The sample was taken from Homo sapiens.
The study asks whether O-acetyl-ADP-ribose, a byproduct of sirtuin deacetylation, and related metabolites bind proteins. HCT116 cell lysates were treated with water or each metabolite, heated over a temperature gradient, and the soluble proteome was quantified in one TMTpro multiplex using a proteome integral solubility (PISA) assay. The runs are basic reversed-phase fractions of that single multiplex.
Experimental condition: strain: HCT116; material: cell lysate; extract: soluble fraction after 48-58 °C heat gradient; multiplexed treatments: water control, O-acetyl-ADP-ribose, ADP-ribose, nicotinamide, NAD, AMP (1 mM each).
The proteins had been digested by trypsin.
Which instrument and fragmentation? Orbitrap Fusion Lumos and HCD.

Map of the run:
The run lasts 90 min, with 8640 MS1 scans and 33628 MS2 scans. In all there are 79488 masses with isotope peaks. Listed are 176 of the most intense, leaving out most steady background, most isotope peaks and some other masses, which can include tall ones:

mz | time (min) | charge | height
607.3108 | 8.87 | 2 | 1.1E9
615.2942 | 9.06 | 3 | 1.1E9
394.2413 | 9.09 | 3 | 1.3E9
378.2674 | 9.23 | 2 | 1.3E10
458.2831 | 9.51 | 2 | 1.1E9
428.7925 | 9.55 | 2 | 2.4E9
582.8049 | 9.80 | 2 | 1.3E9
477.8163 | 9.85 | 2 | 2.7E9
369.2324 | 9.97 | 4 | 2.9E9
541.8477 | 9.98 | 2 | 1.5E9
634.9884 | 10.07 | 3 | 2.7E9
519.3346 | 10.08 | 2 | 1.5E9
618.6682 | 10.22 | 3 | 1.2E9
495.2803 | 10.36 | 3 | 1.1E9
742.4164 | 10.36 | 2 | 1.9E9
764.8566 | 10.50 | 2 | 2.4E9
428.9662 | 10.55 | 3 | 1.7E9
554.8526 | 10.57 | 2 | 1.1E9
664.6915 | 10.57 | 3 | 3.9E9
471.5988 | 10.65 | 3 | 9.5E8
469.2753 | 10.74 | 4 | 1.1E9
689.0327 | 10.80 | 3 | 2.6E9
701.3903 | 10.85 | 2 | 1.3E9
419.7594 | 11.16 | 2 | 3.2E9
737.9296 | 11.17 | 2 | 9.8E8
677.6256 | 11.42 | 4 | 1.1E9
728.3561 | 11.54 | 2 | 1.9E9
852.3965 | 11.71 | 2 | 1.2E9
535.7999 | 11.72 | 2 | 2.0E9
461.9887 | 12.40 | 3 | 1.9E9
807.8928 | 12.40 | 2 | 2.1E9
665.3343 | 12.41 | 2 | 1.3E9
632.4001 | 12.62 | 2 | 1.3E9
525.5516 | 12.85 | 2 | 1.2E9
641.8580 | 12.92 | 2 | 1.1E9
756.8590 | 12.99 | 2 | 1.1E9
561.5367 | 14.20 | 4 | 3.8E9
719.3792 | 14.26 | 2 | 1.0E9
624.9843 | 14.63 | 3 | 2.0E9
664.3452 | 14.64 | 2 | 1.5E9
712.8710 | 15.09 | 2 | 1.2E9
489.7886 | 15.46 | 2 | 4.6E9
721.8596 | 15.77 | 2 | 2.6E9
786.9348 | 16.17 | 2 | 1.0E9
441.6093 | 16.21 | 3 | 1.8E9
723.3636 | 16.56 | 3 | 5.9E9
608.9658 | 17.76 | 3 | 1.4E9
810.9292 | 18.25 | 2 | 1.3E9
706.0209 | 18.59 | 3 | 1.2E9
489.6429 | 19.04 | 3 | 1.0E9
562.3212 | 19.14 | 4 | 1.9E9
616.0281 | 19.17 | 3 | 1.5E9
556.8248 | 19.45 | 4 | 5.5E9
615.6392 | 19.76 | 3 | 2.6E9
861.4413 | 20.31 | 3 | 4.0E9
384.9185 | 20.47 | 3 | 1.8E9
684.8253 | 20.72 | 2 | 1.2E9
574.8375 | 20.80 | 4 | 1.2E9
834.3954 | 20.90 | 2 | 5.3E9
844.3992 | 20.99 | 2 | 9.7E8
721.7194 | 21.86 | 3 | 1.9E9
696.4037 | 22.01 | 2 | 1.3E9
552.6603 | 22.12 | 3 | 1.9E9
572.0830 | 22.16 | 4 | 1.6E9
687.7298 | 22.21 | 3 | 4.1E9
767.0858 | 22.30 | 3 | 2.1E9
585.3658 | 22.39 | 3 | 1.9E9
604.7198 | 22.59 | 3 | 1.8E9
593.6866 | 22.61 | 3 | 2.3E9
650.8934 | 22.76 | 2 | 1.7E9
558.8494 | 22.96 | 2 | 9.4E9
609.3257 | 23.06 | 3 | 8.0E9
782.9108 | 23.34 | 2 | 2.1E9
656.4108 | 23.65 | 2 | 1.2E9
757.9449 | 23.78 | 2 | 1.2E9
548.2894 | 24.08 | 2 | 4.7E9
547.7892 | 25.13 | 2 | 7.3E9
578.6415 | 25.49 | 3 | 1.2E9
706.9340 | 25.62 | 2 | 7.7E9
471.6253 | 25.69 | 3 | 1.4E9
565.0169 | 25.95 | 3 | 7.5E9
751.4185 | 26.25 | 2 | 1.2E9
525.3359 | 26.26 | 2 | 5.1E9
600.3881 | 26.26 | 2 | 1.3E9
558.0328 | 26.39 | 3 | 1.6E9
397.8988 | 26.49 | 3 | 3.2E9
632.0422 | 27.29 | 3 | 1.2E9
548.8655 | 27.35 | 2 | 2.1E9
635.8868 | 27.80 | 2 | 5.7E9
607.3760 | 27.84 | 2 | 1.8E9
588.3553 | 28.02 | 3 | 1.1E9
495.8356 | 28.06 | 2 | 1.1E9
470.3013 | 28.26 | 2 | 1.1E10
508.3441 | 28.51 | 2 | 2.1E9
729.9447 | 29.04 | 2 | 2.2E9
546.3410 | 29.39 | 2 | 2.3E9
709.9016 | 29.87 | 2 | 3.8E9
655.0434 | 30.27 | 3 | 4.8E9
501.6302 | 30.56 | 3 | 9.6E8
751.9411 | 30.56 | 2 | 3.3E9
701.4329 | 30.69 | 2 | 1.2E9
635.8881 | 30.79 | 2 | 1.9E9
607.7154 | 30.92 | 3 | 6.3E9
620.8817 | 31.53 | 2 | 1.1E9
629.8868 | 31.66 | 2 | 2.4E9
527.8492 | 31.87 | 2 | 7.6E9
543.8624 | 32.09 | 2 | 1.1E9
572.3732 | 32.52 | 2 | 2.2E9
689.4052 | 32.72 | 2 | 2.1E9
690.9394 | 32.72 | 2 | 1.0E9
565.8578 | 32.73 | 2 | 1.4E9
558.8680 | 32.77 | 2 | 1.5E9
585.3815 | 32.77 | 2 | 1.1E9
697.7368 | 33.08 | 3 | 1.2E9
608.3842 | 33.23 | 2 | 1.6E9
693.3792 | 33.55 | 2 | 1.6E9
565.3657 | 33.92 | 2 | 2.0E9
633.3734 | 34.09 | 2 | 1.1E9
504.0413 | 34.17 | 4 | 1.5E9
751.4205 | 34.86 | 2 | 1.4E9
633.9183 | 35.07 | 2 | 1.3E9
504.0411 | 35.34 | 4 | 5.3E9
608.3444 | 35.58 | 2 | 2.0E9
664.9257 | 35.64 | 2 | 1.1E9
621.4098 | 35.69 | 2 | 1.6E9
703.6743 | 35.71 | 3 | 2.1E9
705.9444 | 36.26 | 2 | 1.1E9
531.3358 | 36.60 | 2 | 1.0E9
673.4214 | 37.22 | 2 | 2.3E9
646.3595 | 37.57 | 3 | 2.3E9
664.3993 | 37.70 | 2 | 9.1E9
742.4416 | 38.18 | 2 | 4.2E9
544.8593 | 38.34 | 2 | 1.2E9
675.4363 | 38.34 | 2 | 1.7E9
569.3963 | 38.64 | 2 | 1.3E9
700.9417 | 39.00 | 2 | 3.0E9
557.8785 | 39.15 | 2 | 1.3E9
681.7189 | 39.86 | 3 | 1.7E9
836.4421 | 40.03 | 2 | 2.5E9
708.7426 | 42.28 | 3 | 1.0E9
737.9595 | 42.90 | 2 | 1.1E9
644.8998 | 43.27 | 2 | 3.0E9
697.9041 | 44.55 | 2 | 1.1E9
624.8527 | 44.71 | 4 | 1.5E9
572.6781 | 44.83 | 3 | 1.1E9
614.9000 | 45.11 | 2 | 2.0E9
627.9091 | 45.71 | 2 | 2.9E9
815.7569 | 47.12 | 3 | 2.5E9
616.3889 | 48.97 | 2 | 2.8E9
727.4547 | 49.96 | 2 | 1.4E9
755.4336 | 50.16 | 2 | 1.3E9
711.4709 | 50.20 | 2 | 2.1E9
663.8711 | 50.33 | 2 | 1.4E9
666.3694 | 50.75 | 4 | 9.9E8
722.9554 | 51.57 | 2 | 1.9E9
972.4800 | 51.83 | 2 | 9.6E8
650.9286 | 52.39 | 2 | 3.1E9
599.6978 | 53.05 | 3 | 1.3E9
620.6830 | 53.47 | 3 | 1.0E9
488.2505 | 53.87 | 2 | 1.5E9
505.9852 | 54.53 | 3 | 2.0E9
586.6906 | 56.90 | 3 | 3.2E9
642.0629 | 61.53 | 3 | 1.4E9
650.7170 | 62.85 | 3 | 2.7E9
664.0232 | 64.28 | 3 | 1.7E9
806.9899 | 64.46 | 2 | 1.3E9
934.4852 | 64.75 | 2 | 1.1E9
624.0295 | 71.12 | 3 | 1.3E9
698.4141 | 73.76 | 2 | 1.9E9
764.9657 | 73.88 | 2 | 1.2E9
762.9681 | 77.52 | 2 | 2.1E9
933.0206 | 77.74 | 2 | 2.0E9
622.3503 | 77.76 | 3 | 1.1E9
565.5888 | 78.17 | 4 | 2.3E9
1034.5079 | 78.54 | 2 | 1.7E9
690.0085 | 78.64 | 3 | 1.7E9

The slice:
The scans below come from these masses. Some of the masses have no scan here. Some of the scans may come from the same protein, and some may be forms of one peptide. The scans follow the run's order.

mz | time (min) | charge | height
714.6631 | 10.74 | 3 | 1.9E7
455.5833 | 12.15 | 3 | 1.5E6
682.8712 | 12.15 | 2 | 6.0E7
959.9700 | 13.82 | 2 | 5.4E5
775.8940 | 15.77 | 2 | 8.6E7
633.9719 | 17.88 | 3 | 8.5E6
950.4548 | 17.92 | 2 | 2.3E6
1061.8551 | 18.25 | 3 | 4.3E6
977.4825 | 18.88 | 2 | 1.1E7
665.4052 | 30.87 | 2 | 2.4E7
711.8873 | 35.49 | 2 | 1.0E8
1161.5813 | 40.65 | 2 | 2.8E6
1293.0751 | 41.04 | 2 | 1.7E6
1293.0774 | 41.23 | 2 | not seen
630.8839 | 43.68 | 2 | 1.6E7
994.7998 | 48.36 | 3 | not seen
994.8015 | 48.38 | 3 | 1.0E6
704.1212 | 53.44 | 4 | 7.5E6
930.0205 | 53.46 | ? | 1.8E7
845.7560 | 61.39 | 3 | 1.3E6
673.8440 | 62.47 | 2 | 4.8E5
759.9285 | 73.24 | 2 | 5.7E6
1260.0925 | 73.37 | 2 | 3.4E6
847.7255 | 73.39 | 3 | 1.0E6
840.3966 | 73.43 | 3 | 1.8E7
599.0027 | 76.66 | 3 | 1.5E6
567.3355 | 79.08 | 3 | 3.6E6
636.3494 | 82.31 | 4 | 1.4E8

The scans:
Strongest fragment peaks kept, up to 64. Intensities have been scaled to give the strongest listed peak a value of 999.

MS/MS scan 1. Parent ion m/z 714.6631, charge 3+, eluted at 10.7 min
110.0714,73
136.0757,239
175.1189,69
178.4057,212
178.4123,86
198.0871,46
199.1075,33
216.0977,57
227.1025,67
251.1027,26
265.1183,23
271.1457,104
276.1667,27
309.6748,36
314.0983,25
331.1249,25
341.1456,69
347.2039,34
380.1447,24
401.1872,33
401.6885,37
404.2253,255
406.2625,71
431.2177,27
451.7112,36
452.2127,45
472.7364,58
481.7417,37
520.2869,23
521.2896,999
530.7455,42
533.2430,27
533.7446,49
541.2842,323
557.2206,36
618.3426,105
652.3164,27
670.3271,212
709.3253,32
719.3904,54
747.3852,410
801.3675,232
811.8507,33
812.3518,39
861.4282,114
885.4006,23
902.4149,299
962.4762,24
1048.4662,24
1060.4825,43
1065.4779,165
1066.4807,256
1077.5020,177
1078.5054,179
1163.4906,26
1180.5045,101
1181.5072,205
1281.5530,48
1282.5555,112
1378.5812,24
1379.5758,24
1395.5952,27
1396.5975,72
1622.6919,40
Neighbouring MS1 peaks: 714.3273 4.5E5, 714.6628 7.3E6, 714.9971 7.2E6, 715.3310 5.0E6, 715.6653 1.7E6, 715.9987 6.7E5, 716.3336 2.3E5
First choice: (tmtpro)-TDPENTDYTMEHGATR
Confidence: 0.99
Protein: Splicing factor YJU2 (YJU2, Q9BW85)
Explained peaks: y1 +R (175.1189) | y2 +T (276.1667) | y3 +A (347.2039) | y4 +G (404.2253) | y5 +H (541.2842) | y5(2+) (271.1457) | y6 +E (670.3271) | y7 +M (801.3675) | y7(2+) (401.1872) | y8 +T (902.4149) | y8(2+) (451.7112) | y9 +Y (1065.4779) | y9(2+) (533.2430) | y10 +D (1180.5045) | y11 +T (1281.5530) | y12 +N (1395.5952) | b1 +(tmtpro)-T (406.2625) | b2 +D (521.2896) | b3 +P (618.3426) | b4 +E (747.3852) | b5 +N (861.4282) | b6 +T (962.4762) | b7 +D (1077.5020) | y6-H2O (652.3164) | y12-NH3 (1378.5812) | b7-NH3 (1060.4825) | a4 (719.3904) | int(NT-H2O) (198.0871) | int(PE-CO) (199.1075) | int(NT) (216.0977) | int(PE) (227.1025) | int(YT) (265.1183) | int(NTD) (331.1249) | int(PEN) (341.1456) | int(TDY) (380.1447) | int(PENTD) (557.2206) | immonium H (110.0714) | immonium Y (136.0757) | b7 13C (1078.5054) | y12-NH3 13C (1379.5758)

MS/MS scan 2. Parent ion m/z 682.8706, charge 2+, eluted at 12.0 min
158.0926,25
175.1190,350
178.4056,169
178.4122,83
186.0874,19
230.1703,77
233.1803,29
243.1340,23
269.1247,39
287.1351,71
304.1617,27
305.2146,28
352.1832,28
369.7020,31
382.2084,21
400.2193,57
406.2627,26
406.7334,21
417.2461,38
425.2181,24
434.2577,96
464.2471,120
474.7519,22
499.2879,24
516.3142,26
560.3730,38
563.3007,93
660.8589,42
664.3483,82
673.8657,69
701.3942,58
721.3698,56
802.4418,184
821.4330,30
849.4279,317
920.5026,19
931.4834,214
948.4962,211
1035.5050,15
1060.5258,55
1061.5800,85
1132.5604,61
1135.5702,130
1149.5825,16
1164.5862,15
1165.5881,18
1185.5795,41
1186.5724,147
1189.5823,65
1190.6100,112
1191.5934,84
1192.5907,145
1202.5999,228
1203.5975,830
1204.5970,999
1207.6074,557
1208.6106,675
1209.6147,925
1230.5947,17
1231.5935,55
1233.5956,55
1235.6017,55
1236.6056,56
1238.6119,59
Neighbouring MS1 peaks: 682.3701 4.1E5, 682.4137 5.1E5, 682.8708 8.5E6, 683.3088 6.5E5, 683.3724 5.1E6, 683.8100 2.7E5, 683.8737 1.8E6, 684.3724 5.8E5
First choice: (tmtpro)-EETGQVLER
Confidence: 0.99
Protein: Cell surface glycoprotein MUC18 (MCAM, P43121)
Explained peaks: y1 +R (175.1190) | y2 +E (304.1617) | y3 +L (417.2461) | y4 +V (516.3142) | y6 +GQ (701.3942) | y7 +T (802.4418) | y8 +E (931.4834) | b1 +(tmtpro)-E (434.2577) | b2 +E (563.3007) | b3 +T (664.3483) | b4 +G (721.3698) | b5 +Q (849.4279) | b6 +V (948.4962) | b7 +L (1061.5800) | y1-NH3 (158.0926) | y2-NH3 (287.1351) | y3-NH3 (400.2193) | y4-NH3 (499.2879) | a1 (406.2627) | a5 (821.4330) | a6 (920.5026) | p-H2O(2+) (673.8657) | tag ion (305.2146)

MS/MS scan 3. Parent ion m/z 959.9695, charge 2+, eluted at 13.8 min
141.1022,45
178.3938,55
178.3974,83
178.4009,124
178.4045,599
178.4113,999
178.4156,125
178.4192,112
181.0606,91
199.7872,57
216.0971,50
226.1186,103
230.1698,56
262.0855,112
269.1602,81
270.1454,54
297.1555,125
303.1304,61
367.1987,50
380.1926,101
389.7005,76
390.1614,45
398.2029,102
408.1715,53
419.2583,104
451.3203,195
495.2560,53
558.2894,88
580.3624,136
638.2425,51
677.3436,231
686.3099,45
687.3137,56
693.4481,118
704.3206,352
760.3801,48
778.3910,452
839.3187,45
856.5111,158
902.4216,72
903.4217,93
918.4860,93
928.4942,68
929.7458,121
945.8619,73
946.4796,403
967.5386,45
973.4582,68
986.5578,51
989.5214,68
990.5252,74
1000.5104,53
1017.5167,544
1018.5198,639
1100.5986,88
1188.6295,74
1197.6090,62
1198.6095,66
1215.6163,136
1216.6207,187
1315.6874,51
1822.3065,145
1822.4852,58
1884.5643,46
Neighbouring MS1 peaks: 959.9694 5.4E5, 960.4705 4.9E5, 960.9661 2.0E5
First choice: (tmtpro)-NEETPAAPTPAGATGGSS
Confidence: 0.90
Protein: Mitochondrial antiviral-signaling protein (MAVS, Q7Z434)
Explained peaks: y5 (408.1715) | y9 (704.3206) | y11 +PT (902.4216) | y12 +A (973.4582) | b1 +(tmtpro)-N (419.2583) | b3 +EE (677.3436) | b4 +T (778.3910) | b6 +PA (946.4796) | b7 +A (1017.5167) | b9 +PT (1215.6163) | y5-H2O (390.1614) | y9-H2O (686.3099) | b4-H2O (760.3801) | b9-H2O (1197.6090) | a6 (918.4860) | a7 (989.5214) | int(TGG) (216.0971) | int(PAG) (226.1186) | int(TPA) (270.1454) | int(PAGA) (297.1555) | int(TGGS) (303.1304) | int(APTP) (367.1987) | int(PAGAT) (398.2029) | int(PTPAGA) (495.2560) | a7 13C (990.5252) | b7 13C (1018.5198) | b9-H2O 13C (1198.6095) | b9 13C (1216.6207)

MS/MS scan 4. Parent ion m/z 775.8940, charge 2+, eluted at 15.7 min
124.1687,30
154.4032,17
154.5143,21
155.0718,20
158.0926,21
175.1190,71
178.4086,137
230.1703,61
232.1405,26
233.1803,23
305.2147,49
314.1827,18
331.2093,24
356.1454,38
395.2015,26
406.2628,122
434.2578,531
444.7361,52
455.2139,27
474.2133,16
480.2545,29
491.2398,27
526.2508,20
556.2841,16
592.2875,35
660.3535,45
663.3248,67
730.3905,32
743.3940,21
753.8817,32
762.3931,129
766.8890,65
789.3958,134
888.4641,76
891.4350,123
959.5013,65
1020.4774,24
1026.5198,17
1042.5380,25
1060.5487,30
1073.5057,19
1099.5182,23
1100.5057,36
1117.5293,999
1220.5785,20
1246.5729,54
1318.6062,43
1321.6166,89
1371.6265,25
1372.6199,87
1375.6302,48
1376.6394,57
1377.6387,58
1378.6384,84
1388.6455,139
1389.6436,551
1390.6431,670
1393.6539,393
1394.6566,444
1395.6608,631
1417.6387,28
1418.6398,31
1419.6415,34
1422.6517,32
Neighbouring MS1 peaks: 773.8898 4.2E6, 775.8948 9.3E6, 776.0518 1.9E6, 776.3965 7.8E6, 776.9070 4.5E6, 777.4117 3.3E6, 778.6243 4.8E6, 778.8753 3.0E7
First choice: (tmtpro)-EPEEVATC(cam)VGR
Confidence: 0.99
Protein: Cell surface glycoprotein MUC18 (MCAM, P43121)
Explained peaks: y1 +R (175.1190) | y2 +G (232.1405) | y3 +V (331.2093) | y4 +C(cam) (491.2398) | y5 +T (592.2875) | y6 +A (663.3248) | y7 +V (762.3931) | y8 +E (891.4350) | y9 +E (1020.4774) | y10 +P (1117.5293) | b1 +(tmtpro)-E (434.2578) | b3 +PE (660.3535) | b4 +E (789.3958) | b5 +V (888.4641) | b6 +A (959.5013) | b7 +T (1060.5487) | b8 +C(cam) (1220.5785) | y1-NH3 (158.0926) | y3-NH3 (314.1827) | y4-NH3 (474.2133) | y10-H2O (1099.5182) | y10-NH3 (1100.5057) | b7-H2O (1042.5380) | a1 (406.2628) | p-H2O(2+) (766.8890) | int(PEE) (356.1454) | int(PEEV) (455.2139) | int(PEEVA) (526.2508) | tag ion (305.2147)

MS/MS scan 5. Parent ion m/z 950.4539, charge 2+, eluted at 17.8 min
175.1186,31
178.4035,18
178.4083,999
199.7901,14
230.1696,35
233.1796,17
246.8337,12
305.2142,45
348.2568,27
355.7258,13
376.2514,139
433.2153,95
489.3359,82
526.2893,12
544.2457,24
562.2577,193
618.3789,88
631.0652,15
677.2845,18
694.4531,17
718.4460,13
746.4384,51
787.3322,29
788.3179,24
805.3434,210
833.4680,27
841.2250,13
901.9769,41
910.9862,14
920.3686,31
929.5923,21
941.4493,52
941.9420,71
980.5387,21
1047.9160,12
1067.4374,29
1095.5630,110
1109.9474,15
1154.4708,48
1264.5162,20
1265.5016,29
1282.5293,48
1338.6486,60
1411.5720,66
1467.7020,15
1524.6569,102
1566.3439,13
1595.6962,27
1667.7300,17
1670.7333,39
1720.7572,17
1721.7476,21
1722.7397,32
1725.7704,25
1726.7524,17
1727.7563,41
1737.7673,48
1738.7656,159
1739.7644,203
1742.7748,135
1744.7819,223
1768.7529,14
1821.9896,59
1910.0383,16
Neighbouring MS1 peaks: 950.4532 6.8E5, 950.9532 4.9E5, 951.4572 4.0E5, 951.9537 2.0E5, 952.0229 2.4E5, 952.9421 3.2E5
First choice: (tmtpro)-AIEQSFDQDESGNR
Confidence: 0.99
Protein: Syntaxin-2 (STX2, P32856)
Explained peaks: y1 +R (175.1186) | y4 +SGN (433.2153) | y5 +E (562.2577) | y6 +D (677.2845) | y7 +Q (805.3434) | y8 +D (920.3686) | y9 +F (1067.4374) | y10 +S (1154.4708) | y11 +Q (1282.5293) | y12 +E (1411.5720) | y13 +I (1524.6569) | b1 +(tmtpro)-A (376.2514) | b2 +I (489.3359) | b3 +E (618.3789) | b4 +Q (746.4384) | b5 +S (833.4680) | b6 +F (980.5387) | b7 +D (1095.5630) | b9 +QD (1338.6486) | b10 +E (1467.7020) | y5-H2O (544.2457) | y7-H2O (787.3322) | y7-NH3 (788.3179) | y11-H2O (1264.5162) | y11-NH3 (1265.5016) | a1 (348.2568) | a4 (718.4460) | p-H2O(2+) (941.4493) | p-NH3(2+) (941.9420) | tag ion (305.2142)

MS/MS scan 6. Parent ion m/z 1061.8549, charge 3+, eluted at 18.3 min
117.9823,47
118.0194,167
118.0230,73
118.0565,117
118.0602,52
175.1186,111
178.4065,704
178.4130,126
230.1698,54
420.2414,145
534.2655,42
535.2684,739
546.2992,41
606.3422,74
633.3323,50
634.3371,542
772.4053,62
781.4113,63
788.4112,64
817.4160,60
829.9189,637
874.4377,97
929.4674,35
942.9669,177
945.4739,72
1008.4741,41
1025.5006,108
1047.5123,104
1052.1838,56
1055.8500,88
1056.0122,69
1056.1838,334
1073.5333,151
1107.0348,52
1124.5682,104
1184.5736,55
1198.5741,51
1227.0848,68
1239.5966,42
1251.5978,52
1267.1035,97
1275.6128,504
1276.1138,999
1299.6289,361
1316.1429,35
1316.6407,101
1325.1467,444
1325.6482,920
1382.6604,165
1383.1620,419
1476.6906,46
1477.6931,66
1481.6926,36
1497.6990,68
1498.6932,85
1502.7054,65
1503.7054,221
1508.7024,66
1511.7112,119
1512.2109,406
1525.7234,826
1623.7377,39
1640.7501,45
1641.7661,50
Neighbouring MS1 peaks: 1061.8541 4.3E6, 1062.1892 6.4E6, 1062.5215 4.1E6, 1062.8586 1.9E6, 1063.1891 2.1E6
First choice: (tmtpro)-DDVPGPSTGGSLRDPEPEQAGPSSGVTNR
Confidence: 0.99
Protein: Ubiquitin carboxyl-terminal hydrolase 11 (USP11, P51784)
Explained peaks: y1 +R (175.1186) | y5 (546.2992) | y6 +S (633.3323) | y8 +PS (817.4160) | y9 +G (874.4377) | y10 +A (945.4739) | y13 +PEQ (1299.6289) | y15 +PE (1525.7234) | y16 +D (1640.7501) | y24(2+) (1198.5741) | y25(2+) +G (1227.0848) | y26(2+) +P (1275.6128) | y27(2+) +V (1325.1467) | y28(2+) +D (1382.6604) | b1 +(tmtpro)-D (420.2414) | b2 +D (535.2684) | b3 +V (634.3371) | b5 +PG (788.4112) | b8 +PST (1073.5333) | b13(2+) (772.4053) | b14(2+) +D (829.9189) | b16(2+) +PE (942.9669) | b18(2+) +PE (1056.0122) | b23(2+) (1276.1138) | y12-H2O (1184.5736) | y15-NH3 (1508.7024) | y16-NH3 (1623.7377) | y27-H2O(2+) (1316.1429) | y27-NH3(2+) (1316.6407) | b23-H2O(2+) (1267.1035) | a3 (606.3422) | p-H2O(3+) (1055.8500) | p-NH3(3+) (1056.1838) | y27(2+) 13C (1325.6482) | y28(2+) 13C (1383.1620) | y16 13C (1641.7661)

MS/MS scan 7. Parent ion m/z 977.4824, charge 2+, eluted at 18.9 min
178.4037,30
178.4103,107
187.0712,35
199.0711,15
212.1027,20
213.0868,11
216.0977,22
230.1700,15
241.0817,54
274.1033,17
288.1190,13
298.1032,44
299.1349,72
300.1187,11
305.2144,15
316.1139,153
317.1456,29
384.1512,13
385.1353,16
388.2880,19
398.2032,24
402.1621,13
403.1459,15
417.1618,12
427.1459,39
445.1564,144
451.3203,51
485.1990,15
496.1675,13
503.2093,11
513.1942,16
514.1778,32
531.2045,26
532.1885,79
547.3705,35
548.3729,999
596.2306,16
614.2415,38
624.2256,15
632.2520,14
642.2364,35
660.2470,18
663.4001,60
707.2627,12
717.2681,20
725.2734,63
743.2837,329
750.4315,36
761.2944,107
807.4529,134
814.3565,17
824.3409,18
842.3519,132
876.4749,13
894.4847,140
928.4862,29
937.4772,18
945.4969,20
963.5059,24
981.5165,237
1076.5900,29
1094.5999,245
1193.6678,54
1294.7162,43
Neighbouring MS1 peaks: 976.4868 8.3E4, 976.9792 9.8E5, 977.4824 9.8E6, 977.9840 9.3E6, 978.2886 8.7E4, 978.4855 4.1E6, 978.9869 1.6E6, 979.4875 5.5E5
First choice: (ac)-SEGESQTVLSSGSDPK(tmtpro)
Confidence: 0.99
Protein: Nuclear receptor-binding protein (NRBP1, Q9UHY1)
Explained peaks: y1 +K(tmtpro) (451.3203) | y2 +P (548.3729) | y3 +D (663.4001) | y4 +S (750.4315) | y5 +G (807.4529) | y6 +S (894.4847) | y7 +S (981.5165) | y8 +L (1094.5999) | y9 +V (1193.6678) | y10 +T (1294.7162) | b3 +(ac)-SEG (316.1139) | b4 +E (445.1564) | b5 +S (532.1885) | b6 +Q (660.2470) | b7 +T (761.2944) | y6-H2O (876.4749) | y7-H2O (963.5059) | y8-H2O (1076.5900) | b2-H2O (241.0817) | b3-H2O (298.1032) | b4-H2O (427.1459) | b5-H2O (514.1778) | b6-H2O (642.2364) | b7-H2O (743.2837) | b8-H2O (842.3519) | a3 (288.1190) | a4 (417.1618) | a6 (632.2520) | int(EG) (187.0712) | int(DP) (213.0868) | int(SQ) (216.0977) | int(GES) (274.1033) | int(SQT-H2O) (299.1349) | int(SDP) (300.1187) | int(SQT) (317.1456) | int(GESQ) (402.1621) | int(EGES) (403.1459) | tag ion (305.2144)

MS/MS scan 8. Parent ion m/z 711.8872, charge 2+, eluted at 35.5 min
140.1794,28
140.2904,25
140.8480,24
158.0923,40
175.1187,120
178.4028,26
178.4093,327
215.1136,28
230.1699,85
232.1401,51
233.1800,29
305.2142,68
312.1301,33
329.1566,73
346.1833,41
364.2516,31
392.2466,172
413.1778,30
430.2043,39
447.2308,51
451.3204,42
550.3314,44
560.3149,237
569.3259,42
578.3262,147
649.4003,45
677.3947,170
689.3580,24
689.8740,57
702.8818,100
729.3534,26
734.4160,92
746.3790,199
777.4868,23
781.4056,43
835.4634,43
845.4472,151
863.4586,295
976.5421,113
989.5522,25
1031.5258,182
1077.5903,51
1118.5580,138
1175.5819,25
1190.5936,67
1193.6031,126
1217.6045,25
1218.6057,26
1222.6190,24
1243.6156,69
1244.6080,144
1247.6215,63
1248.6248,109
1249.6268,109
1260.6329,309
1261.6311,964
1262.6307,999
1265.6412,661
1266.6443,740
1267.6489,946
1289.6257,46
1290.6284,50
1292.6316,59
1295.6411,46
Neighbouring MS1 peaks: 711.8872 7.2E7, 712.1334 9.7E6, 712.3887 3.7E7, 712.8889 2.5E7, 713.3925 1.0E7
First choice: (tmtpro)-SWVGELTNGR
Confidence: 0.99
Protein: Proteasome subunit alpha type-3 (PSMA3, P25788)
Explained peaks: y1 +R (175.1187) | y2 +G (232.1401) | y3 +N (346.1833) | y4 +T (447.2308) | y5 +L (560.3149) | y6 +E (689.3580) | y7 +G (746.3790) | y8 +V (845.4472) | y9 +W (1031.5258) | b1 +(tmtpro)-S (392.2466) | b2 +W (578.3262) | b3 +V (677.3947) | b4 +G (734.4160) | b5 +E (863.4586) | b6 +L (976.5421) | b7 +T (1077.5903) | y1-NH3 (158.0923) | y2-NH3 (215.1136) | y3-NH3 (329.1566) | y4-NH3 (430.2043) | y7-NH3 (729.3534) | a1 (364.2516) | a2 (550.3314) | a3 (649.4003) | a5 (835.4634) | p-H2O(2+) (702.8818) | tag ion (305.2142)

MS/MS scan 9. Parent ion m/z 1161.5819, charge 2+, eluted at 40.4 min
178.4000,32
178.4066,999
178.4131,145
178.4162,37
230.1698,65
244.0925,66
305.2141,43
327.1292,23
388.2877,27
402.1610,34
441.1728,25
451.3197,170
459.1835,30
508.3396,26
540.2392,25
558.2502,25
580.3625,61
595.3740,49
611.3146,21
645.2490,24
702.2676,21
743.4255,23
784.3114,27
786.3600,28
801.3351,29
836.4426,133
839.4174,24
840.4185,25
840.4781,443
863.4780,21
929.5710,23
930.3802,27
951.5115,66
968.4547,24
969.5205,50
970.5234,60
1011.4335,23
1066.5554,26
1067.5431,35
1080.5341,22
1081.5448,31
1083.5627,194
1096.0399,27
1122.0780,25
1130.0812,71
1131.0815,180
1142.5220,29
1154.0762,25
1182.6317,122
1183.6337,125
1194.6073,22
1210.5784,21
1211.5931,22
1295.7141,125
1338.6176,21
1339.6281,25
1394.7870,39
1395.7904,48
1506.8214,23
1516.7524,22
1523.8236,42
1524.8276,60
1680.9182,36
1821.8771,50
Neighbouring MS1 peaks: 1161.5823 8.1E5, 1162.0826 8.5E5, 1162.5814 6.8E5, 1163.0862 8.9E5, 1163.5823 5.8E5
First choice: (tmtpro)-TTTDDELEEM(ox)LESGK(tmtpro)
Confidence: 0.55
Protein: Syntaxin-2 (STX2, P32856), if the peptide is right
Explained peaks: y1 +K(tmtpro) (451.3197) | y2 +G (508.3396) | y3 +S (595.3740) | b7 (1080.5341) | b9 +EE (1338.6176) | a3 (580.3625) | tag ion (305.2141) | b9 13C (1339.6281)

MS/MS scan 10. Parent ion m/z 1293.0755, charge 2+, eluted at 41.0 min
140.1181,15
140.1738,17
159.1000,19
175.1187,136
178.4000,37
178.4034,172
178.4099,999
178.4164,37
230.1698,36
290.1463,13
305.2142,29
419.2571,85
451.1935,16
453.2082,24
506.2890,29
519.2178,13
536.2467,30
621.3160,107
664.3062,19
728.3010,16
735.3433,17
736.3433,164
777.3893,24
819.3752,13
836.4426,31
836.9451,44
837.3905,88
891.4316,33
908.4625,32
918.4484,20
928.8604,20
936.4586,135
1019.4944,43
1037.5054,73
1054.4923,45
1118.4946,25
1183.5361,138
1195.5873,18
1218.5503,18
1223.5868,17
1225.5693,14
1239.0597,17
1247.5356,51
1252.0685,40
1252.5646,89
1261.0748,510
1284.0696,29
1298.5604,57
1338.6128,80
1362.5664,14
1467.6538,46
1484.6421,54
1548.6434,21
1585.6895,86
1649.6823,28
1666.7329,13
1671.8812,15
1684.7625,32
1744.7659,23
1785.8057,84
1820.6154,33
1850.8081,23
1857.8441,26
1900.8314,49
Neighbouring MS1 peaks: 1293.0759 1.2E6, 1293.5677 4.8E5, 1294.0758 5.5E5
First choice: (tmtpro)-NSDDTVTWDEYNIQM(ox)YDR
Confidence: 0.99
Protein: Reticulocalbin-2 (RCN2, Q14257)
Explained peaks: y1 +R (175.1187) | y2 +D (290.1463) | y3 +Y (453.2082) | y5 +QM(ox) (728.3010) | y8 +YNI (1118.4946) | y9 +E (1247.5356) | y10 +D (1362.5664) | y11 +W (1548.6434) | y12 +T (1649.6823) | b1 +(tmtpro)-N (419.2571) | b2 +S (506.2890) | b3 +D (621.3160) | b4 +D (736.3433) | b5 +T (837.3905) | b6 +V (936.4586) | b7 +T (1037.5054) | b8 +W (1223.5868) | b9 +D (1338.6128) | b10 +E (1467.6538) | b12 +YN (1744.7659) | b13 +I (1857.8441) | y4-CH4SO (536.2467) | y5-CH4SO (664.3062) | y6-CH4SO (777.3893) | y7-CH4SO (891.4316) | y8-CH4SO (1054.4923) | y9-CH4SO (1183.5361) | y10-CH4SO (1298.5604) | y11-CH4SO (1484.6421) | y12-CH4SO (1585.6895) | y13-CH4SO (1684.7625) | y14-CH4SO (1785.8057) | y15-CH4SO (1900.8314) | b5-H2O (819.3752) | b6-H2O (918.4484) | b7-H2O (1019.4944) | a6 (908.4625) | a8 (1195.5873) | p-CH4SO(2+) (1261.0748) | p-H2O(2+) (1284.0696) | tag ion (305.2142)

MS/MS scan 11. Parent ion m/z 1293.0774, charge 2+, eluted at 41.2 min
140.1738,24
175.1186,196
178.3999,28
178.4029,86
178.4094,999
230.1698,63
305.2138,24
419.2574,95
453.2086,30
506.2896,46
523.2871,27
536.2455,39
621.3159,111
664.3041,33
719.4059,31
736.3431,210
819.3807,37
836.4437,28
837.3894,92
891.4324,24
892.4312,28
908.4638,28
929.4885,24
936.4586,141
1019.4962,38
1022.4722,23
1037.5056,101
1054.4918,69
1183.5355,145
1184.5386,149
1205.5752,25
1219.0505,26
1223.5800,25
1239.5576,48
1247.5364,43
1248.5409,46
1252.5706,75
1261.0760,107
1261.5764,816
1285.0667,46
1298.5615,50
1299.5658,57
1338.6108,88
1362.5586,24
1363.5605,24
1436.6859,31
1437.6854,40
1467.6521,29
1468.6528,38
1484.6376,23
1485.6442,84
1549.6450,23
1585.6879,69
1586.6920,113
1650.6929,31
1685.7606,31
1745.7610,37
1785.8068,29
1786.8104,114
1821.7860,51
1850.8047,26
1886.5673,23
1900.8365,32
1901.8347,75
The same precursor as scan 10 and at about the same time. The peaks in common include scan 10's b7, b8, b9, b10, y1, y3, y9 and y10.
First choice: (tmtpro)-NSDDTVTWDEYNIQM(ox)YDR
Confidence: 0.99
Protein: Reticulocalbin-2 (RCN2, Q14257)
Explained peaks: y1 +R (175.1186) | y3 +YD (453.2086) | y9 (1247.5364) | y10 +D (1362.5586) | b1 +(tmtpro)-N (419.2574) | b2 +S (506.2896) | b3 +D (621.3159) | b4 +D (736.3431) | b5 +T (837.3894) | b6 +V (936.4586) | b7 +T (1037.5056) | b8 +W (1223.5800) | b9 +D (1338.6108) | b10 +E (1467.6521) | y4-CH4SO (536.2455) | y5-CH4SO (664.3041) | y7-CH4SO (891.4324) | y8-CH4SO (1054.4918) | y9-CH4SO (1183.5355) | y10-CH4SO (1298.5615) | y11-CH4SO (1484.6376) | y12-CH4SO (1585.6879) | y14-CH4SO (1785.8068) | y15-CH4SO (1900.8365) | b5-H2O (819.3807) | b7-H2O (1019.4962) | b8-H2O (1205.5752) | a6 (908.4638) | p-CH4SO(2+) (1261.0760) | tag ion (305.2138) | y9-CH4SO 13C (1184.5386) | y9 13C (1248.5409) | y10-CH4SO 13C (1299.5658) | y10 13C (1363.5605) | b10 13C (1468.6528) | y12-CH4SO 13C (1586.6920)

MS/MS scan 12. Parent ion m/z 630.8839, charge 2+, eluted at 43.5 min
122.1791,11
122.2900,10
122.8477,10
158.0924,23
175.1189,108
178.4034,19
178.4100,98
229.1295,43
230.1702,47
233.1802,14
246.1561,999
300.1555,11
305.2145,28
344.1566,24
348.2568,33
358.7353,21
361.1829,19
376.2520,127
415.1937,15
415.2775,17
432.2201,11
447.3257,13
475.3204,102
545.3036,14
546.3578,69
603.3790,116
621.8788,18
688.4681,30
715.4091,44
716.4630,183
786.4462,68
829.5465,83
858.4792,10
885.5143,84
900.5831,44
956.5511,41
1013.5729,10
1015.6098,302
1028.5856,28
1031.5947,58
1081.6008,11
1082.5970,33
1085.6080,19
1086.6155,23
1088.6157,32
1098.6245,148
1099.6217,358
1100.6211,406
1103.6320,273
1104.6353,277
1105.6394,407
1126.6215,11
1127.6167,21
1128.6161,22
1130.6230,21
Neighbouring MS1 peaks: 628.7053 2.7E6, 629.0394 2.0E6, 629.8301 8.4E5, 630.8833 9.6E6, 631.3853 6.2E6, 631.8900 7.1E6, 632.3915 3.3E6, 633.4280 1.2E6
First choice: (tmtpro)-AVAGLLADAR
Confidence: 0.99
Protein: Proteasome subunit alpha type-3 (PSMA3, P25788)
Explained peaks: y1 +R (175.1189) | y2 +A (246.1561) | y3 +D (361.1829) | y4 +A (432.2201) | y5 +L (545.3036) | y7 +GL (715.4091) | y8 +A (786.4462) | y9 +V (885.5143) | b1 +(tmtpro)-A (376.2520) | b2 +V (475.3204) | b3 +A (546.3578) | b4 +G (603.3790) | b5 +L (716.4630) | b6 +L (829.5465) | b7 +A (900.5831) | b8 +D (1015.6098) | y1-NH3 (158.0924) | y2-NH3 (229.1295) | y3-NH3 (344.1566) | y4-NH3 (415.1937) | a1 (348.2568) | a2 (447.3257) | a5 (688.4681) | p-H2O(2+) (621.8788) | int(LAD) (300.1555) | tag ion (305.2145)

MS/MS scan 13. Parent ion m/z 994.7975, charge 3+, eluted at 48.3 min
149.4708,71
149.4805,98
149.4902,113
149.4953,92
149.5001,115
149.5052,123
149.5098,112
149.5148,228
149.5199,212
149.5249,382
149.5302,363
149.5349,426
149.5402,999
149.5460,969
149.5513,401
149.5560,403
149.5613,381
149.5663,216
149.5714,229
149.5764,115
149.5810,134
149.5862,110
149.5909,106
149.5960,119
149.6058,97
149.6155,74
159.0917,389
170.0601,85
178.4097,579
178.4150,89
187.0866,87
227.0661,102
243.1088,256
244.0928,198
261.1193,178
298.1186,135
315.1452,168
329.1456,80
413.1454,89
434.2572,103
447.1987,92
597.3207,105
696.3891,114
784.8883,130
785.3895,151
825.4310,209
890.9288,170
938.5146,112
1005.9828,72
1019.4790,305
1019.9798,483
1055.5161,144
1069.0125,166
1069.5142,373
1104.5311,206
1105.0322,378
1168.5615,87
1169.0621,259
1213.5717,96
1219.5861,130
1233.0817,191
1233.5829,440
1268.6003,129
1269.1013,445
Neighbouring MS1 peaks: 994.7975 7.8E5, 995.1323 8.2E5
First choice: (tmtpro)-EYVELC(cam)DAAGRPDQEVAQEAWQN
Confidence: 0.99
Protein: Ubiquitin carboxyl-terminal hydrolase 11 (USP11, P51784)
Explained peaks: y2 +QN (261.1193) | y3 +W (447.1987) | b1 +(tmtpro)-E (434.2572) | b2 +Y (597.3207) | b3 +V (696.3891) | b4 +E (825.4310) | b5 +L (938.5146) | b7 +C(cam)D (1213.5717) | b11(2+) (784.8883) | b13(2+) +PD (890.9288) | b15(2+) +QE (1019.4790) | b16(2+) +V (1069.0125) | b17(2+) +A (1104.5311) | b18(2+) +Q (1168.5615) | b19(2+) +E (1233.0817) | b20(2+) +A (1268.6003) | y2-H2O (243.1088) | y2-NH3 (244.0928) | int(AQE) (329.1456) | immonium W (159.0917) | b11(2+) 13C (785.3895) | b15(2+) 13C (1019.9798) | b16(2+) 13C (1069.5142) | b17(2+) 13C (1105.0322) | b19(2+) 13C (1233.5829)

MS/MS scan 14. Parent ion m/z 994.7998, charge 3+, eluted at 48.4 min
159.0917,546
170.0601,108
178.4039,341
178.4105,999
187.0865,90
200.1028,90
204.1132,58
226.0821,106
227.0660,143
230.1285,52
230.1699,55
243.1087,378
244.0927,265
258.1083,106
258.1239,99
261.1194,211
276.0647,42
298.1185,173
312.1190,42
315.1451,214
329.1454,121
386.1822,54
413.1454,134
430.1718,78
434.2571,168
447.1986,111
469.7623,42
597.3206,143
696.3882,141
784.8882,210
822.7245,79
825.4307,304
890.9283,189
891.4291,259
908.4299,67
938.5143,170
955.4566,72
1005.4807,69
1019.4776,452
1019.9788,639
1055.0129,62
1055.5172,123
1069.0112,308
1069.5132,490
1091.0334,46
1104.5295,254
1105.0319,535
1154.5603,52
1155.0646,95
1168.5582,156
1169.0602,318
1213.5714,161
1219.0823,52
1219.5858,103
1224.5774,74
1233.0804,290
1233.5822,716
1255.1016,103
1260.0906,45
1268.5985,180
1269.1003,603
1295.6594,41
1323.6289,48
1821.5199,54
The same precursor as scan 13 and at about the same time. Shared peaks include scan 13's b15(2+), b16(2+), b17(2+), b18(2+), b19(2+), b20(2+), y2 and y3.
First choice: (tmtpro)-EYVELC(cam)DAAGRPDQEVAQEAWQN
Confidence: 0.99
Protein: Ubiquitin carboxyl-terminal hydrolase 11 (USP11, P51784)
Explained peaks: y2 +QN (261.1194) | y3 +W (447.1986) | b1 +(tmtpro)-E (434.2571) | b2 +Y (597.3206) | b3 +V (696.3882) | b4 +E (825.4307) | b5 +L (938.5143) | b7 +C(cam)D (1213.5714) | b11(2+) (784.8882) | b13(2+) +PD (890.9283) | b15(2+) +QE (1019.4776) | b16(2+) +V (1069.0112) | b17(2+) +A (1104.5295) | b18(2+) +Q (1168.5582) | b19(2+) +E (1233.0804) | b20(2+) +A (1268.5985) | y2-H2O (243.1087) | y2-NH3 (244.0927) | y3-NH3 (430.1718) | b19-NH3(2+) (1224.5774) | b20-NH3(2+) (1260.0906) | int(AAG) (200.1028) | int(DAA) (258.1083) | int(AQE) (329.1454) | int(AWQ) (386.1822) | immonium W (159.0917) | b13(2+) 13C (891.4291) | b15(2+) 13C (1019.9788) | b16(2+) 13C (1069.5132) | b17(2+) 13C (1105.0319) | b18(2+) 13C (1169.0602) | b19(2+) 13C (1233.5822)

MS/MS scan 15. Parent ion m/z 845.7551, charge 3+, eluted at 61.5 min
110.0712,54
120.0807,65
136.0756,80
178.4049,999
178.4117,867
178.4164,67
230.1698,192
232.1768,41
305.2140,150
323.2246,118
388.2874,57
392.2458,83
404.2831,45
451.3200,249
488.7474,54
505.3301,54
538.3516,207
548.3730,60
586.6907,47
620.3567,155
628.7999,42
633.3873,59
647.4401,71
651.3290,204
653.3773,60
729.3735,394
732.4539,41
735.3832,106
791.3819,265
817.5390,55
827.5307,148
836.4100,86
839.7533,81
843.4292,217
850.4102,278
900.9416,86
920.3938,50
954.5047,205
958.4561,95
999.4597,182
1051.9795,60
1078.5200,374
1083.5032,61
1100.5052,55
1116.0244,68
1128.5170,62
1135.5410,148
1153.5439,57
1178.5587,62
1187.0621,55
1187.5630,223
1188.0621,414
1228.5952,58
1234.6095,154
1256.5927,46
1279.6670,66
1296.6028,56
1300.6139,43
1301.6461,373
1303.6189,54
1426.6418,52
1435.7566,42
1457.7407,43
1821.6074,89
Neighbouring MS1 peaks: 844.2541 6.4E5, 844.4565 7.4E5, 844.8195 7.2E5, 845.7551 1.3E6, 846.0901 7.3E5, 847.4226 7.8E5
First choice: (tmtpro)-SLDDDLDGVPLDATEDSK(tmtpro) with a sodium ion in place of a proton (+21.982 Da); the site is not settled
Confidence: 0.90
Protein: U2 snRNP-associated SURP motif-containing protein (U2SURP, O15042)
Explained peaks: y1 +K(tmtpro) (451.3200) | y2 +S (538.3516) | y3 +D (653.3773) | y6 +ATE (954.5047) | y9 +PLD(na) (1301.6461) | y9(2+) (651.3290) | y11 +GV (1457.7407) | y11(2+) (729.3735) | y13(2+) +LD (843.4292) | y14(2+) +D (900.9416) | y15(2+) +D (958.4561) | b1 +(tmtpro)-S (392.2458) | b2 +L (505.3301) | b3 +D (620.3567) | b4 +D (735.3832) | b5 +D (850.4102) | b7 +LD (1078.5200) | b8 +G (1135.5410) | b9 +V (1234.6095) | y8-NH3 (1187.5630) | p-H2O(3+) (839.7533) | tag ion (305.2140)

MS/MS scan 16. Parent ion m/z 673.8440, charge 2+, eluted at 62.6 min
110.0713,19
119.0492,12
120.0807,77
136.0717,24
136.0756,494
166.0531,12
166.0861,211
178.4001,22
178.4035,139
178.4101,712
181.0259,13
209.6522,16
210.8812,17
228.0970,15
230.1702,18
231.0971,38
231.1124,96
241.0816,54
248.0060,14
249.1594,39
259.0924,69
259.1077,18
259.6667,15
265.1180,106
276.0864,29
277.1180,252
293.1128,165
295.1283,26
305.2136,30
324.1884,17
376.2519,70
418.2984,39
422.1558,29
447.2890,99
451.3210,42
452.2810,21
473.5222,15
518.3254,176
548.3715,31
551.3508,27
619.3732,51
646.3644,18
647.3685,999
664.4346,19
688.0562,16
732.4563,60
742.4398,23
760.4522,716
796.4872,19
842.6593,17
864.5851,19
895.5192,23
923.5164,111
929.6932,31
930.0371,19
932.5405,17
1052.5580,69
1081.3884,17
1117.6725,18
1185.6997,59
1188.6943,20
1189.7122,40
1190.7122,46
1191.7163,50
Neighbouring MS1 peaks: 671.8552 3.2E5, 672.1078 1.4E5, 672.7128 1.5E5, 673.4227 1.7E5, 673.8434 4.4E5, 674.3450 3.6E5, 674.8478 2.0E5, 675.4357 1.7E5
First choice: (tmtpro)-AAAEIYEEF
Confidence: 0.99
Protein: U2 snRNP-associated SURP motif-containing protein (U2SURP, O15042)
Explained peaks: y1 +F (166.0861) | y2 +E (295.1283) | b1 +(tmtpro)-A (376.2519) | b2 +A (447.2890) | b3 +A (518.3254) | b4 +E (647.3685) | b5 +I (760.4522) | b6 +Y (923.5164) | b7 +E (1052.5580) | y2-H2O (277.1180) | b5-H2O (742.4398) | a4 (619.3732) | a5 (732.4563) | a6 (895.5192) | int(EE-CO) (231.0971) | int(EE-H2O) (241.0816) | int(EE) (259.0924) | int(YE-CO) (265.1180) | int(YE) (293.1128) | int(YEE) (422.1558) | immonium F (120.0807) | immonium Y (136.0756) | tag ion (305.2136)

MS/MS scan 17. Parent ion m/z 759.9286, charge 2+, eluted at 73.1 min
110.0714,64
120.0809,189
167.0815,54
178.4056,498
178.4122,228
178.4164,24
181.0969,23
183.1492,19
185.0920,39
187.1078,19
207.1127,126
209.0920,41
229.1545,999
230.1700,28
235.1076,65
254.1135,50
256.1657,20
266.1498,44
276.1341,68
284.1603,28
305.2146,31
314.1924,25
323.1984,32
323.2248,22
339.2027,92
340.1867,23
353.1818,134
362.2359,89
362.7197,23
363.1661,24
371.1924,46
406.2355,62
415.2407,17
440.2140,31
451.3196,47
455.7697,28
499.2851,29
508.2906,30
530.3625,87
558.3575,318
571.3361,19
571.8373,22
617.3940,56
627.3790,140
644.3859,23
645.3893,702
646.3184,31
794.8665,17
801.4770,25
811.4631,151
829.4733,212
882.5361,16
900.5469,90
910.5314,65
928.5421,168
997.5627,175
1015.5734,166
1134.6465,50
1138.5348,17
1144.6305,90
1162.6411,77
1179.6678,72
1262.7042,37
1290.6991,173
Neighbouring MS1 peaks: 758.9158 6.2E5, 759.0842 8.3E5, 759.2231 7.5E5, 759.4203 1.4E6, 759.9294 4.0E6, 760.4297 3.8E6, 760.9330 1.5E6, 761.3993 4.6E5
First choice: (tmtpro)-GPVSPSVSFQPL
Confidence: 0.99
Protein: Mitochondrial antiviral-signaling protein (MAVS, Q7Z434)
Explained peaks: y2 +PL (229.1545) | b1 +(tmtpro)-G (362.2359) | b3 +PV (558.3575) | b4 +S (645.3893) | b6 +PS (829.4733) | b7 +V (928.5421) | b8 +S (1015.5734) | b9 +F (1162.6411) | b10 +Q (1290.6991) | y3-H2O (339.2027) | y3-NH3 (340.1867) | b4-H2O (627.3790) | b6-H2O (811.4631) | b7-H2O (910.5314) | b8-H2O (997.5627) | b9-H2O (1144.6305) | a3 (530.3625) | a4 (617.3940) | a6 (801.4770) | a7 (900.5469) | a9 (1134.6465) | a10 (1262.7042) | int(SP-H2O) (167.0815) | int(SP) (185.0920) | int(VS) (187.1078) | int(SF-CO) (207.1127) | int(SF) (235.1076) | int(PVS-H2O) (266.1498) | int(FQ) (276.1341) | int(PVS) (284.1603) | int(SFQ) (363.1661) | int(VSPS) (371.1924) | int(PSVSFQ) (646.3184) | immonium F (120.0809) | tag ion (305.2146)

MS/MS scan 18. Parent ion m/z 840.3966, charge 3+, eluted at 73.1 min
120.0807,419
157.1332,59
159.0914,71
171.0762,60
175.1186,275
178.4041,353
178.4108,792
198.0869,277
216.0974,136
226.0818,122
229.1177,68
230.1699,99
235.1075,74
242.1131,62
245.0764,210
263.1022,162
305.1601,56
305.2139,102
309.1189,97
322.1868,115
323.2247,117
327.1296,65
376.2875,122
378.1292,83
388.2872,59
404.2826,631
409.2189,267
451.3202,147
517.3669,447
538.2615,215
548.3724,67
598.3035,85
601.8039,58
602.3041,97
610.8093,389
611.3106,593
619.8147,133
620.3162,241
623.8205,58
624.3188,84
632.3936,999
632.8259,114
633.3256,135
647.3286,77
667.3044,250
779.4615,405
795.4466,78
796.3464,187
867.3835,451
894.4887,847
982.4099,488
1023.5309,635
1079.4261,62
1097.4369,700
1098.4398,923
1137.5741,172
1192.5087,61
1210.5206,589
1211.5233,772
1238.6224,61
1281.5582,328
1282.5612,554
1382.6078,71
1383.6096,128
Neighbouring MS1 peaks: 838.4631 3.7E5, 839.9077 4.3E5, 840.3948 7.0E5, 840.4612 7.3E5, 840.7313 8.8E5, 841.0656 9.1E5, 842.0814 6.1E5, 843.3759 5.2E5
First choice: (tmtpro)-VIDFDENTALDDAEEESFR
Confidence: 0.99
Protein: Reticulocalbin-2 (RCN2, Q14257)
Explained peaks: y1 +R (175.1186) | y2 +F (322.1868) | y3 +S (409.2189) | y4 +E (538.2615) | y5 +E (667.3044) | y6 +E (796.3464) | y7 +A (867.3835) | y8 +D (982.4099) | y9 +D (1097.4369) | y10 +L (1210.5206) | y11 +A (1281.5582) | y12 +T (1382.6078) | b1 +(tmtpro)-V (404.2826) | b2 +I (517.3669) | b3 +D (632.3936) | b4 +F (779.4615) | b5 +D (894.4887) | b6 +E (1023.5309) | b7 +N (1137.5741) | b8 +T (1238.6224) | y2-NH3 (305.1601) | y9-H2O (1079.4261) | y10-H2O (1192.5087) | a1 (376.2875) | int(NT-H2O) (198.0869) | int(NT) (216.0974) | int(ID) (229.1177) | int(SF) (235.1075) | int(DE) (245.0764) | int(DF) (263.1022) | int(DFD) (378.1292) | immonium F (120.0807) | tag ion (305.2139) | y9 13C (1098.4398) | y10 13C (1211.5233)

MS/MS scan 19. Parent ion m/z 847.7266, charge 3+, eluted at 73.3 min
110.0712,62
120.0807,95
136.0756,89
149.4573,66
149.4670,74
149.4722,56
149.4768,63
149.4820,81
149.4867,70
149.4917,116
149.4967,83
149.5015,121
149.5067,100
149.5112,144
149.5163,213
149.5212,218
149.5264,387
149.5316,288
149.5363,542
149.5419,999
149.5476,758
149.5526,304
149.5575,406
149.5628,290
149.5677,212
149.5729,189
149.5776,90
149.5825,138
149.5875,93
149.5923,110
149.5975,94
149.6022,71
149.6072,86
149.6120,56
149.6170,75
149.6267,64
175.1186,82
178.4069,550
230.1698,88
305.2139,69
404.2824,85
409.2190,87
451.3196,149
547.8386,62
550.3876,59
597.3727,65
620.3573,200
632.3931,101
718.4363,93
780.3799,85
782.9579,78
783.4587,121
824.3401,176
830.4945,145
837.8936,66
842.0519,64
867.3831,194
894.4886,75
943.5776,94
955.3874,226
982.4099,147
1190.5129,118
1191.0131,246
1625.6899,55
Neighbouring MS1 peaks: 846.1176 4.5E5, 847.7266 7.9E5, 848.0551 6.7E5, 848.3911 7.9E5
First choice: (tmtpro)-VIDFDENTALDDAEEESFR + a sodium ion in place of a proton (+21.982 Da) (site open)
Confidence: 0.40
Protein: Reticulocalbin-2 (RCN2, Q14257), if the peptide is right
Explained peaks: y1 +R (175.1186) | y3 +SF (409.2190) | y7 (867.3831) | y8 +D (982.4099) | y14(2+) (824.3401) | y16(2+) +FD (955.3874) | b1 +(tmtpro)-V (404.2824) | b3 +ID (632.3931) | b5 +FD (894.4886) | p-NH3(3+) (842.0519) | immonium F (120.0807) | tag ion (305.2139)

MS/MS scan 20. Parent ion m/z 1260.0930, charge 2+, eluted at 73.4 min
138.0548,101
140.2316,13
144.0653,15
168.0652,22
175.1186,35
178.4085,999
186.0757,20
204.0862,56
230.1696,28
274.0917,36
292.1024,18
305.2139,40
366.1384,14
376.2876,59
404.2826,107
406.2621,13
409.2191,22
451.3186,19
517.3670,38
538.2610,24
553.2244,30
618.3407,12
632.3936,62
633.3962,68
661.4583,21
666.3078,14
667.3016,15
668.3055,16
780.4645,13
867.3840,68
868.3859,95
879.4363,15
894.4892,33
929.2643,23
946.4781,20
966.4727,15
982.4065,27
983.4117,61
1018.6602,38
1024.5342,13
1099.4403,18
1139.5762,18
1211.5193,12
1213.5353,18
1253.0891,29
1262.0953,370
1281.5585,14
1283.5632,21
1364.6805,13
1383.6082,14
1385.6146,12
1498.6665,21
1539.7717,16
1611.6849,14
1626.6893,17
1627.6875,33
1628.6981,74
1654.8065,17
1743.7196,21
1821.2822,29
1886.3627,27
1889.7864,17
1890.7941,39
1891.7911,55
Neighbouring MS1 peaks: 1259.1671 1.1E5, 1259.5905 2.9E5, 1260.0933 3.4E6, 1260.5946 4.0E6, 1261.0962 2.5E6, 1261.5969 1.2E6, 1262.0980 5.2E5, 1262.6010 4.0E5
Same neutral mass as scan 18, at another charge and at about the same time. Recurring here: that scan's b5, y1, y3, y4, y5, y7, y8 and y11.
First choice: (tmtpro)-VIDFDENTALDDAEEESFR
Confidence: 0.99
Protein: Reticulocalbin-2 (RCN2, Q14257)
Explained peaks: y1 +R (175.1186) | y3 +SF (409.2191) | y4 +E (538.2610) | y5 +E (667.3016) | y7 +AE (867.3840) | y8 +D (982.4065) | y11 +ALD (1281.5585) | b1 +(tmtpro)-V (404.2826) | b2 +I (517.3670) | b3 +D (632.3936) | b5 +FD (894.4892) | a1 (376.2876) | tag ion (305.2139)

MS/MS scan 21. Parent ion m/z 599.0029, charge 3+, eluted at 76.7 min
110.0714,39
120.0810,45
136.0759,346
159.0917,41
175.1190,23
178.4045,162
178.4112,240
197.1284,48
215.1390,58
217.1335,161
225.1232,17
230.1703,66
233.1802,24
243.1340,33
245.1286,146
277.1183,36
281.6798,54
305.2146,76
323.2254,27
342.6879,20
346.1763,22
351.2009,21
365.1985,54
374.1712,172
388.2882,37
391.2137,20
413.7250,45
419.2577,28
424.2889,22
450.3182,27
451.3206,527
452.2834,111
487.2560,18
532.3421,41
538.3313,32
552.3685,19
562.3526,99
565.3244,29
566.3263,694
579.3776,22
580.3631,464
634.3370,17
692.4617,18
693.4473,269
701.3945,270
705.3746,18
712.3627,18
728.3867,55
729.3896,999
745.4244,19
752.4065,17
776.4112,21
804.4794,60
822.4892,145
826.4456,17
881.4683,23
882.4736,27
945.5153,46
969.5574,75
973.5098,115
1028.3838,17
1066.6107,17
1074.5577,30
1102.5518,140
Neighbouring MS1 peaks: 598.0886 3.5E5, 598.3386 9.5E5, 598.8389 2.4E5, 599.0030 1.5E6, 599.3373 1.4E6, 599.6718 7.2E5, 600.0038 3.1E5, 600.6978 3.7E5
First choice: (tmtpro)-FNYPFELEK(tmtpro)
Confidence: 0.99
Protein: tRNA (cytosine(34)-C(5))-methyltransferase, mitochondrial (NSUN3, Q9H649)
Explained peaks: y1 +K(tmtpro) (451.3206) | y2 +E (580.3631) | y3 +L (693.4473) | y4 +E (822.4892) | y5 +F (969.5574) | y6 +P (1066.6107) | b1 +(tmtpro)-F (452.2834) | b2 +N (566.3263) | b3 +Y (729.3896) | b4 +P (826.4456) | b5 +F (973.5098) | b6 +E (1102.5518) | y2-H2O (562.3526) | y2-H2O(2+) (281.6798) | y4-H2O (804.4794) | b3-NH3 (712.3627) | a1 (424.2889) | a2 (538.3313) | a3 (701.3945) | a5 (945.5153) | a6 (1074.5577) | int(EL-CO) (215.1390) | int(PF-CO) (217.1335) | int(EL-H2O) (225.1232) | int(EL) (243.1340) | int(PF) (245.1286) | int(FE) (277.1183) | int(PFE) (374.1712) | int(PFEL) (487.2560) | immonium F (120.0810) | immonium Y (136.0759) | tag ion (305.2146)

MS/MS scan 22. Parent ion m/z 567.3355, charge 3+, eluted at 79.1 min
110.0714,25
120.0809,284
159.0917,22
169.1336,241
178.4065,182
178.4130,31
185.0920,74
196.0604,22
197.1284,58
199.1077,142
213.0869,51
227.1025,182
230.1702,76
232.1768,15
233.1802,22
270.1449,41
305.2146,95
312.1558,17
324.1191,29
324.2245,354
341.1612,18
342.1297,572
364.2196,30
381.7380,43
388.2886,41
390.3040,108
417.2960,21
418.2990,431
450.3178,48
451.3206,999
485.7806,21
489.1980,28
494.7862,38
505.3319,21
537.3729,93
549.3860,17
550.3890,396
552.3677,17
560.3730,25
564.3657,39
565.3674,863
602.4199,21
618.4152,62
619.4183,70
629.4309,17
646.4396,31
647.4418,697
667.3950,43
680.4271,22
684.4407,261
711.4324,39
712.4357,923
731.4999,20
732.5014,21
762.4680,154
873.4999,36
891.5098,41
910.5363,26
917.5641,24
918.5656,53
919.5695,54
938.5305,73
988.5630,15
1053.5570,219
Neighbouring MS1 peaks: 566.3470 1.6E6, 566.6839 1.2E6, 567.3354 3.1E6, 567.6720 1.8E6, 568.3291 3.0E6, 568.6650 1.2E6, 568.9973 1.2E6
First choice: (tmtpro)-LFFPEDPVK(tmtpro)
Confidence: 0.99
Protein: 5-phosphohydroxy-L-lysine phospho-lyase (PHYKPL, Q8IUZ5)
Explained peaks: y1 +K(tmtpro) (451.3206) | y2 +V (550.3890) | y3 +P (647.4418) | y3(2+) (324.2245) | y4 +D (762.4680) | y4(2+) (381.7380) | y5 +E (891.5098) | y6 +P (988.5630) | y6(2+) (494.7862) | b1 +(tmtpro)-L (418.2990) | b2 +F (565.3674) | b3 +F (712.4357) | b5 +PE (938.5305) | b6 +D (1053.5570) | y3-H2O (629.4309) | y5-H2O (873.4999) | y6-H2O(2+) (485.7806) | a1 (390.3040) | a2 (537.3729) | a3 (684.4407) | a5 (910.5363) | int(PV-CO) (169.1336) | int(DP-CO) (185.0920) | int(PV) (197.1284) | int(PE-CO) (199.1077) | int(DP) (213.0869) | int(PE) (227.1025) | int(DPV) (312.1558) | int(PED-H2O) (324.1191) | int(PED) (342.1297) | int(FPED) (489.1980) | immonium F (120.0809) | tag ion (305.2146)

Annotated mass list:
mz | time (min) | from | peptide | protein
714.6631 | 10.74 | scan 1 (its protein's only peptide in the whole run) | (tmtpro)-TDPENTDYTMEHGATR | YJU2 (rests on one peptide)
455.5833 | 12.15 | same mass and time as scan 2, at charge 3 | (tmtpro)-EETGQVLER | MCAM
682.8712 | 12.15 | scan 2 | (tmtpro)-EETGQVLER | MCAM
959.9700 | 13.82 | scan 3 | (tmtpro)-NEETPAAPTPAGATGGSS | MAVS
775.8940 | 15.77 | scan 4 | (tmtpro)-EPEEVATC(cam)VGR | MCAM
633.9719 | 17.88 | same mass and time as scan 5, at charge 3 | (tmtpro)-AIEQSFDQDESGNR | STX2
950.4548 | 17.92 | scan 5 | (tmtpro)-AIEQSFDQDESGNR | STX2
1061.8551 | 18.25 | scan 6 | (tmtpro)-DDVPGPSTGGSLRDPEPEQAGPSSGVTNR | USP11
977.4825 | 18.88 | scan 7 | (ac)-SEGESQTVLSSGSDPK(tmtpro) | NRBP1
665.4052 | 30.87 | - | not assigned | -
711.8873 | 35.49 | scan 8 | (tmtpro)-SWVGELTNGR | PSMA3
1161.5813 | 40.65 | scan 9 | (tmtpro)-TTTDDELEEM(ox)LESGK(tmtpro) (uncertain) | STX2, if the peptide is right
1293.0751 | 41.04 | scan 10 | (tmtpro)-NSDDTVTWDEYNIQM(ox)YDR | RCN2
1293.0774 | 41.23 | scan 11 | (tmtpro)-NSDDTVTWDEYNIQM(ox)YDR | RCN2
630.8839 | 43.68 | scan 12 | (tmtpro)-AVAGLLADAR | PSMA3
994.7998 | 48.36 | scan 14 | (tmtpro)-EYVELC(cam)DAAGRPDQEVAQEAWQN | USP11
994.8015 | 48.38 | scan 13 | (tmtpro)-EYVELC(cam)DAAGRPDQEVAQEAWQN | USP11
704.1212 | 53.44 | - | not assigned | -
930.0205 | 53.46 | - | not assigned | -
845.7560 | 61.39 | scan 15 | (tmtpro)-SLDDDLDGVPLDATEDSK(tmtpro) + a sodium ion in place of a proton (+21.982 Da) (site open) | U2SURP
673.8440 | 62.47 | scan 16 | (tmtpro)-AAAEIYEEF | U2SURP
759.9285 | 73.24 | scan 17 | (tmtpro)-GPVSPSVSFQPL | MAVS
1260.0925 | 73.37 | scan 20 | (tmtpro)-VIDFDENTALDDAEEESFR | RCN2
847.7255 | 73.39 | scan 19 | (tmtpro)-VIDFDENTALDDAEEESFR, carrying a sodium ion in place of a proton (+21.982 Da) at an undetermined site (only a guess) | RCN2, if the peptide is right
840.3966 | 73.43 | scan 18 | (tmtpro)-VIDFDENTALDDAEEESFR | RCN2
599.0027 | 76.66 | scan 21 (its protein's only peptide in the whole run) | (tmtpro)-FNYPFELEK(tmtpro) | NSUN3 (rests on one peptide)
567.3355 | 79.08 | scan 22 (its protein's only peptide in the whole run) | (tmtpro)-LFFPEDPVK(tmtpro) | PHYKPL (rests on one peptide)
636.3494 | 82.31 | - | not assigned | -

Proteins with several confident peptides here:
- Scans 2 and 4: 2 peptides of Cell surface glycoprotein MUC18 (MCAM, P43121). These scans cover residues 154-164 and 380-388 of its 646 residues.
- Scans 3 and 17: 2 peptides of Mitochondrial antiviral-signaling protein (MAVS, Q7Z434). These scans cover residues 219-230 and 385-402 of its 540 residues.
- Scans 6, 13 and 14: 2 peptides of Ubiquitin carboxyl-terminal hydrolase 11 (USP11, P51784). These scans cover residues 423-445 and 665-693 of its 963 residues.
- Scans 8 and 12: 2 peptides of Proteasome subunit alpha type-3 (PSMA3, P25788). These scans cover residues 77-86 and 215-224 of its 255 residues.
- Scans 10, 11, 18 and 20: 2 peptides of Reticulocalbin-2 (RCN2, Q14257). These scans cover residues 112-148 of its 317 residues. Scan 19 may belong here too.
- Scans 15 and 16: 2 peptides of U2 snRNP-associated SURP motif-containing protein (U2SURP, O15042). These scans cover residues 112-120 and 731-748 of its 1029 residues.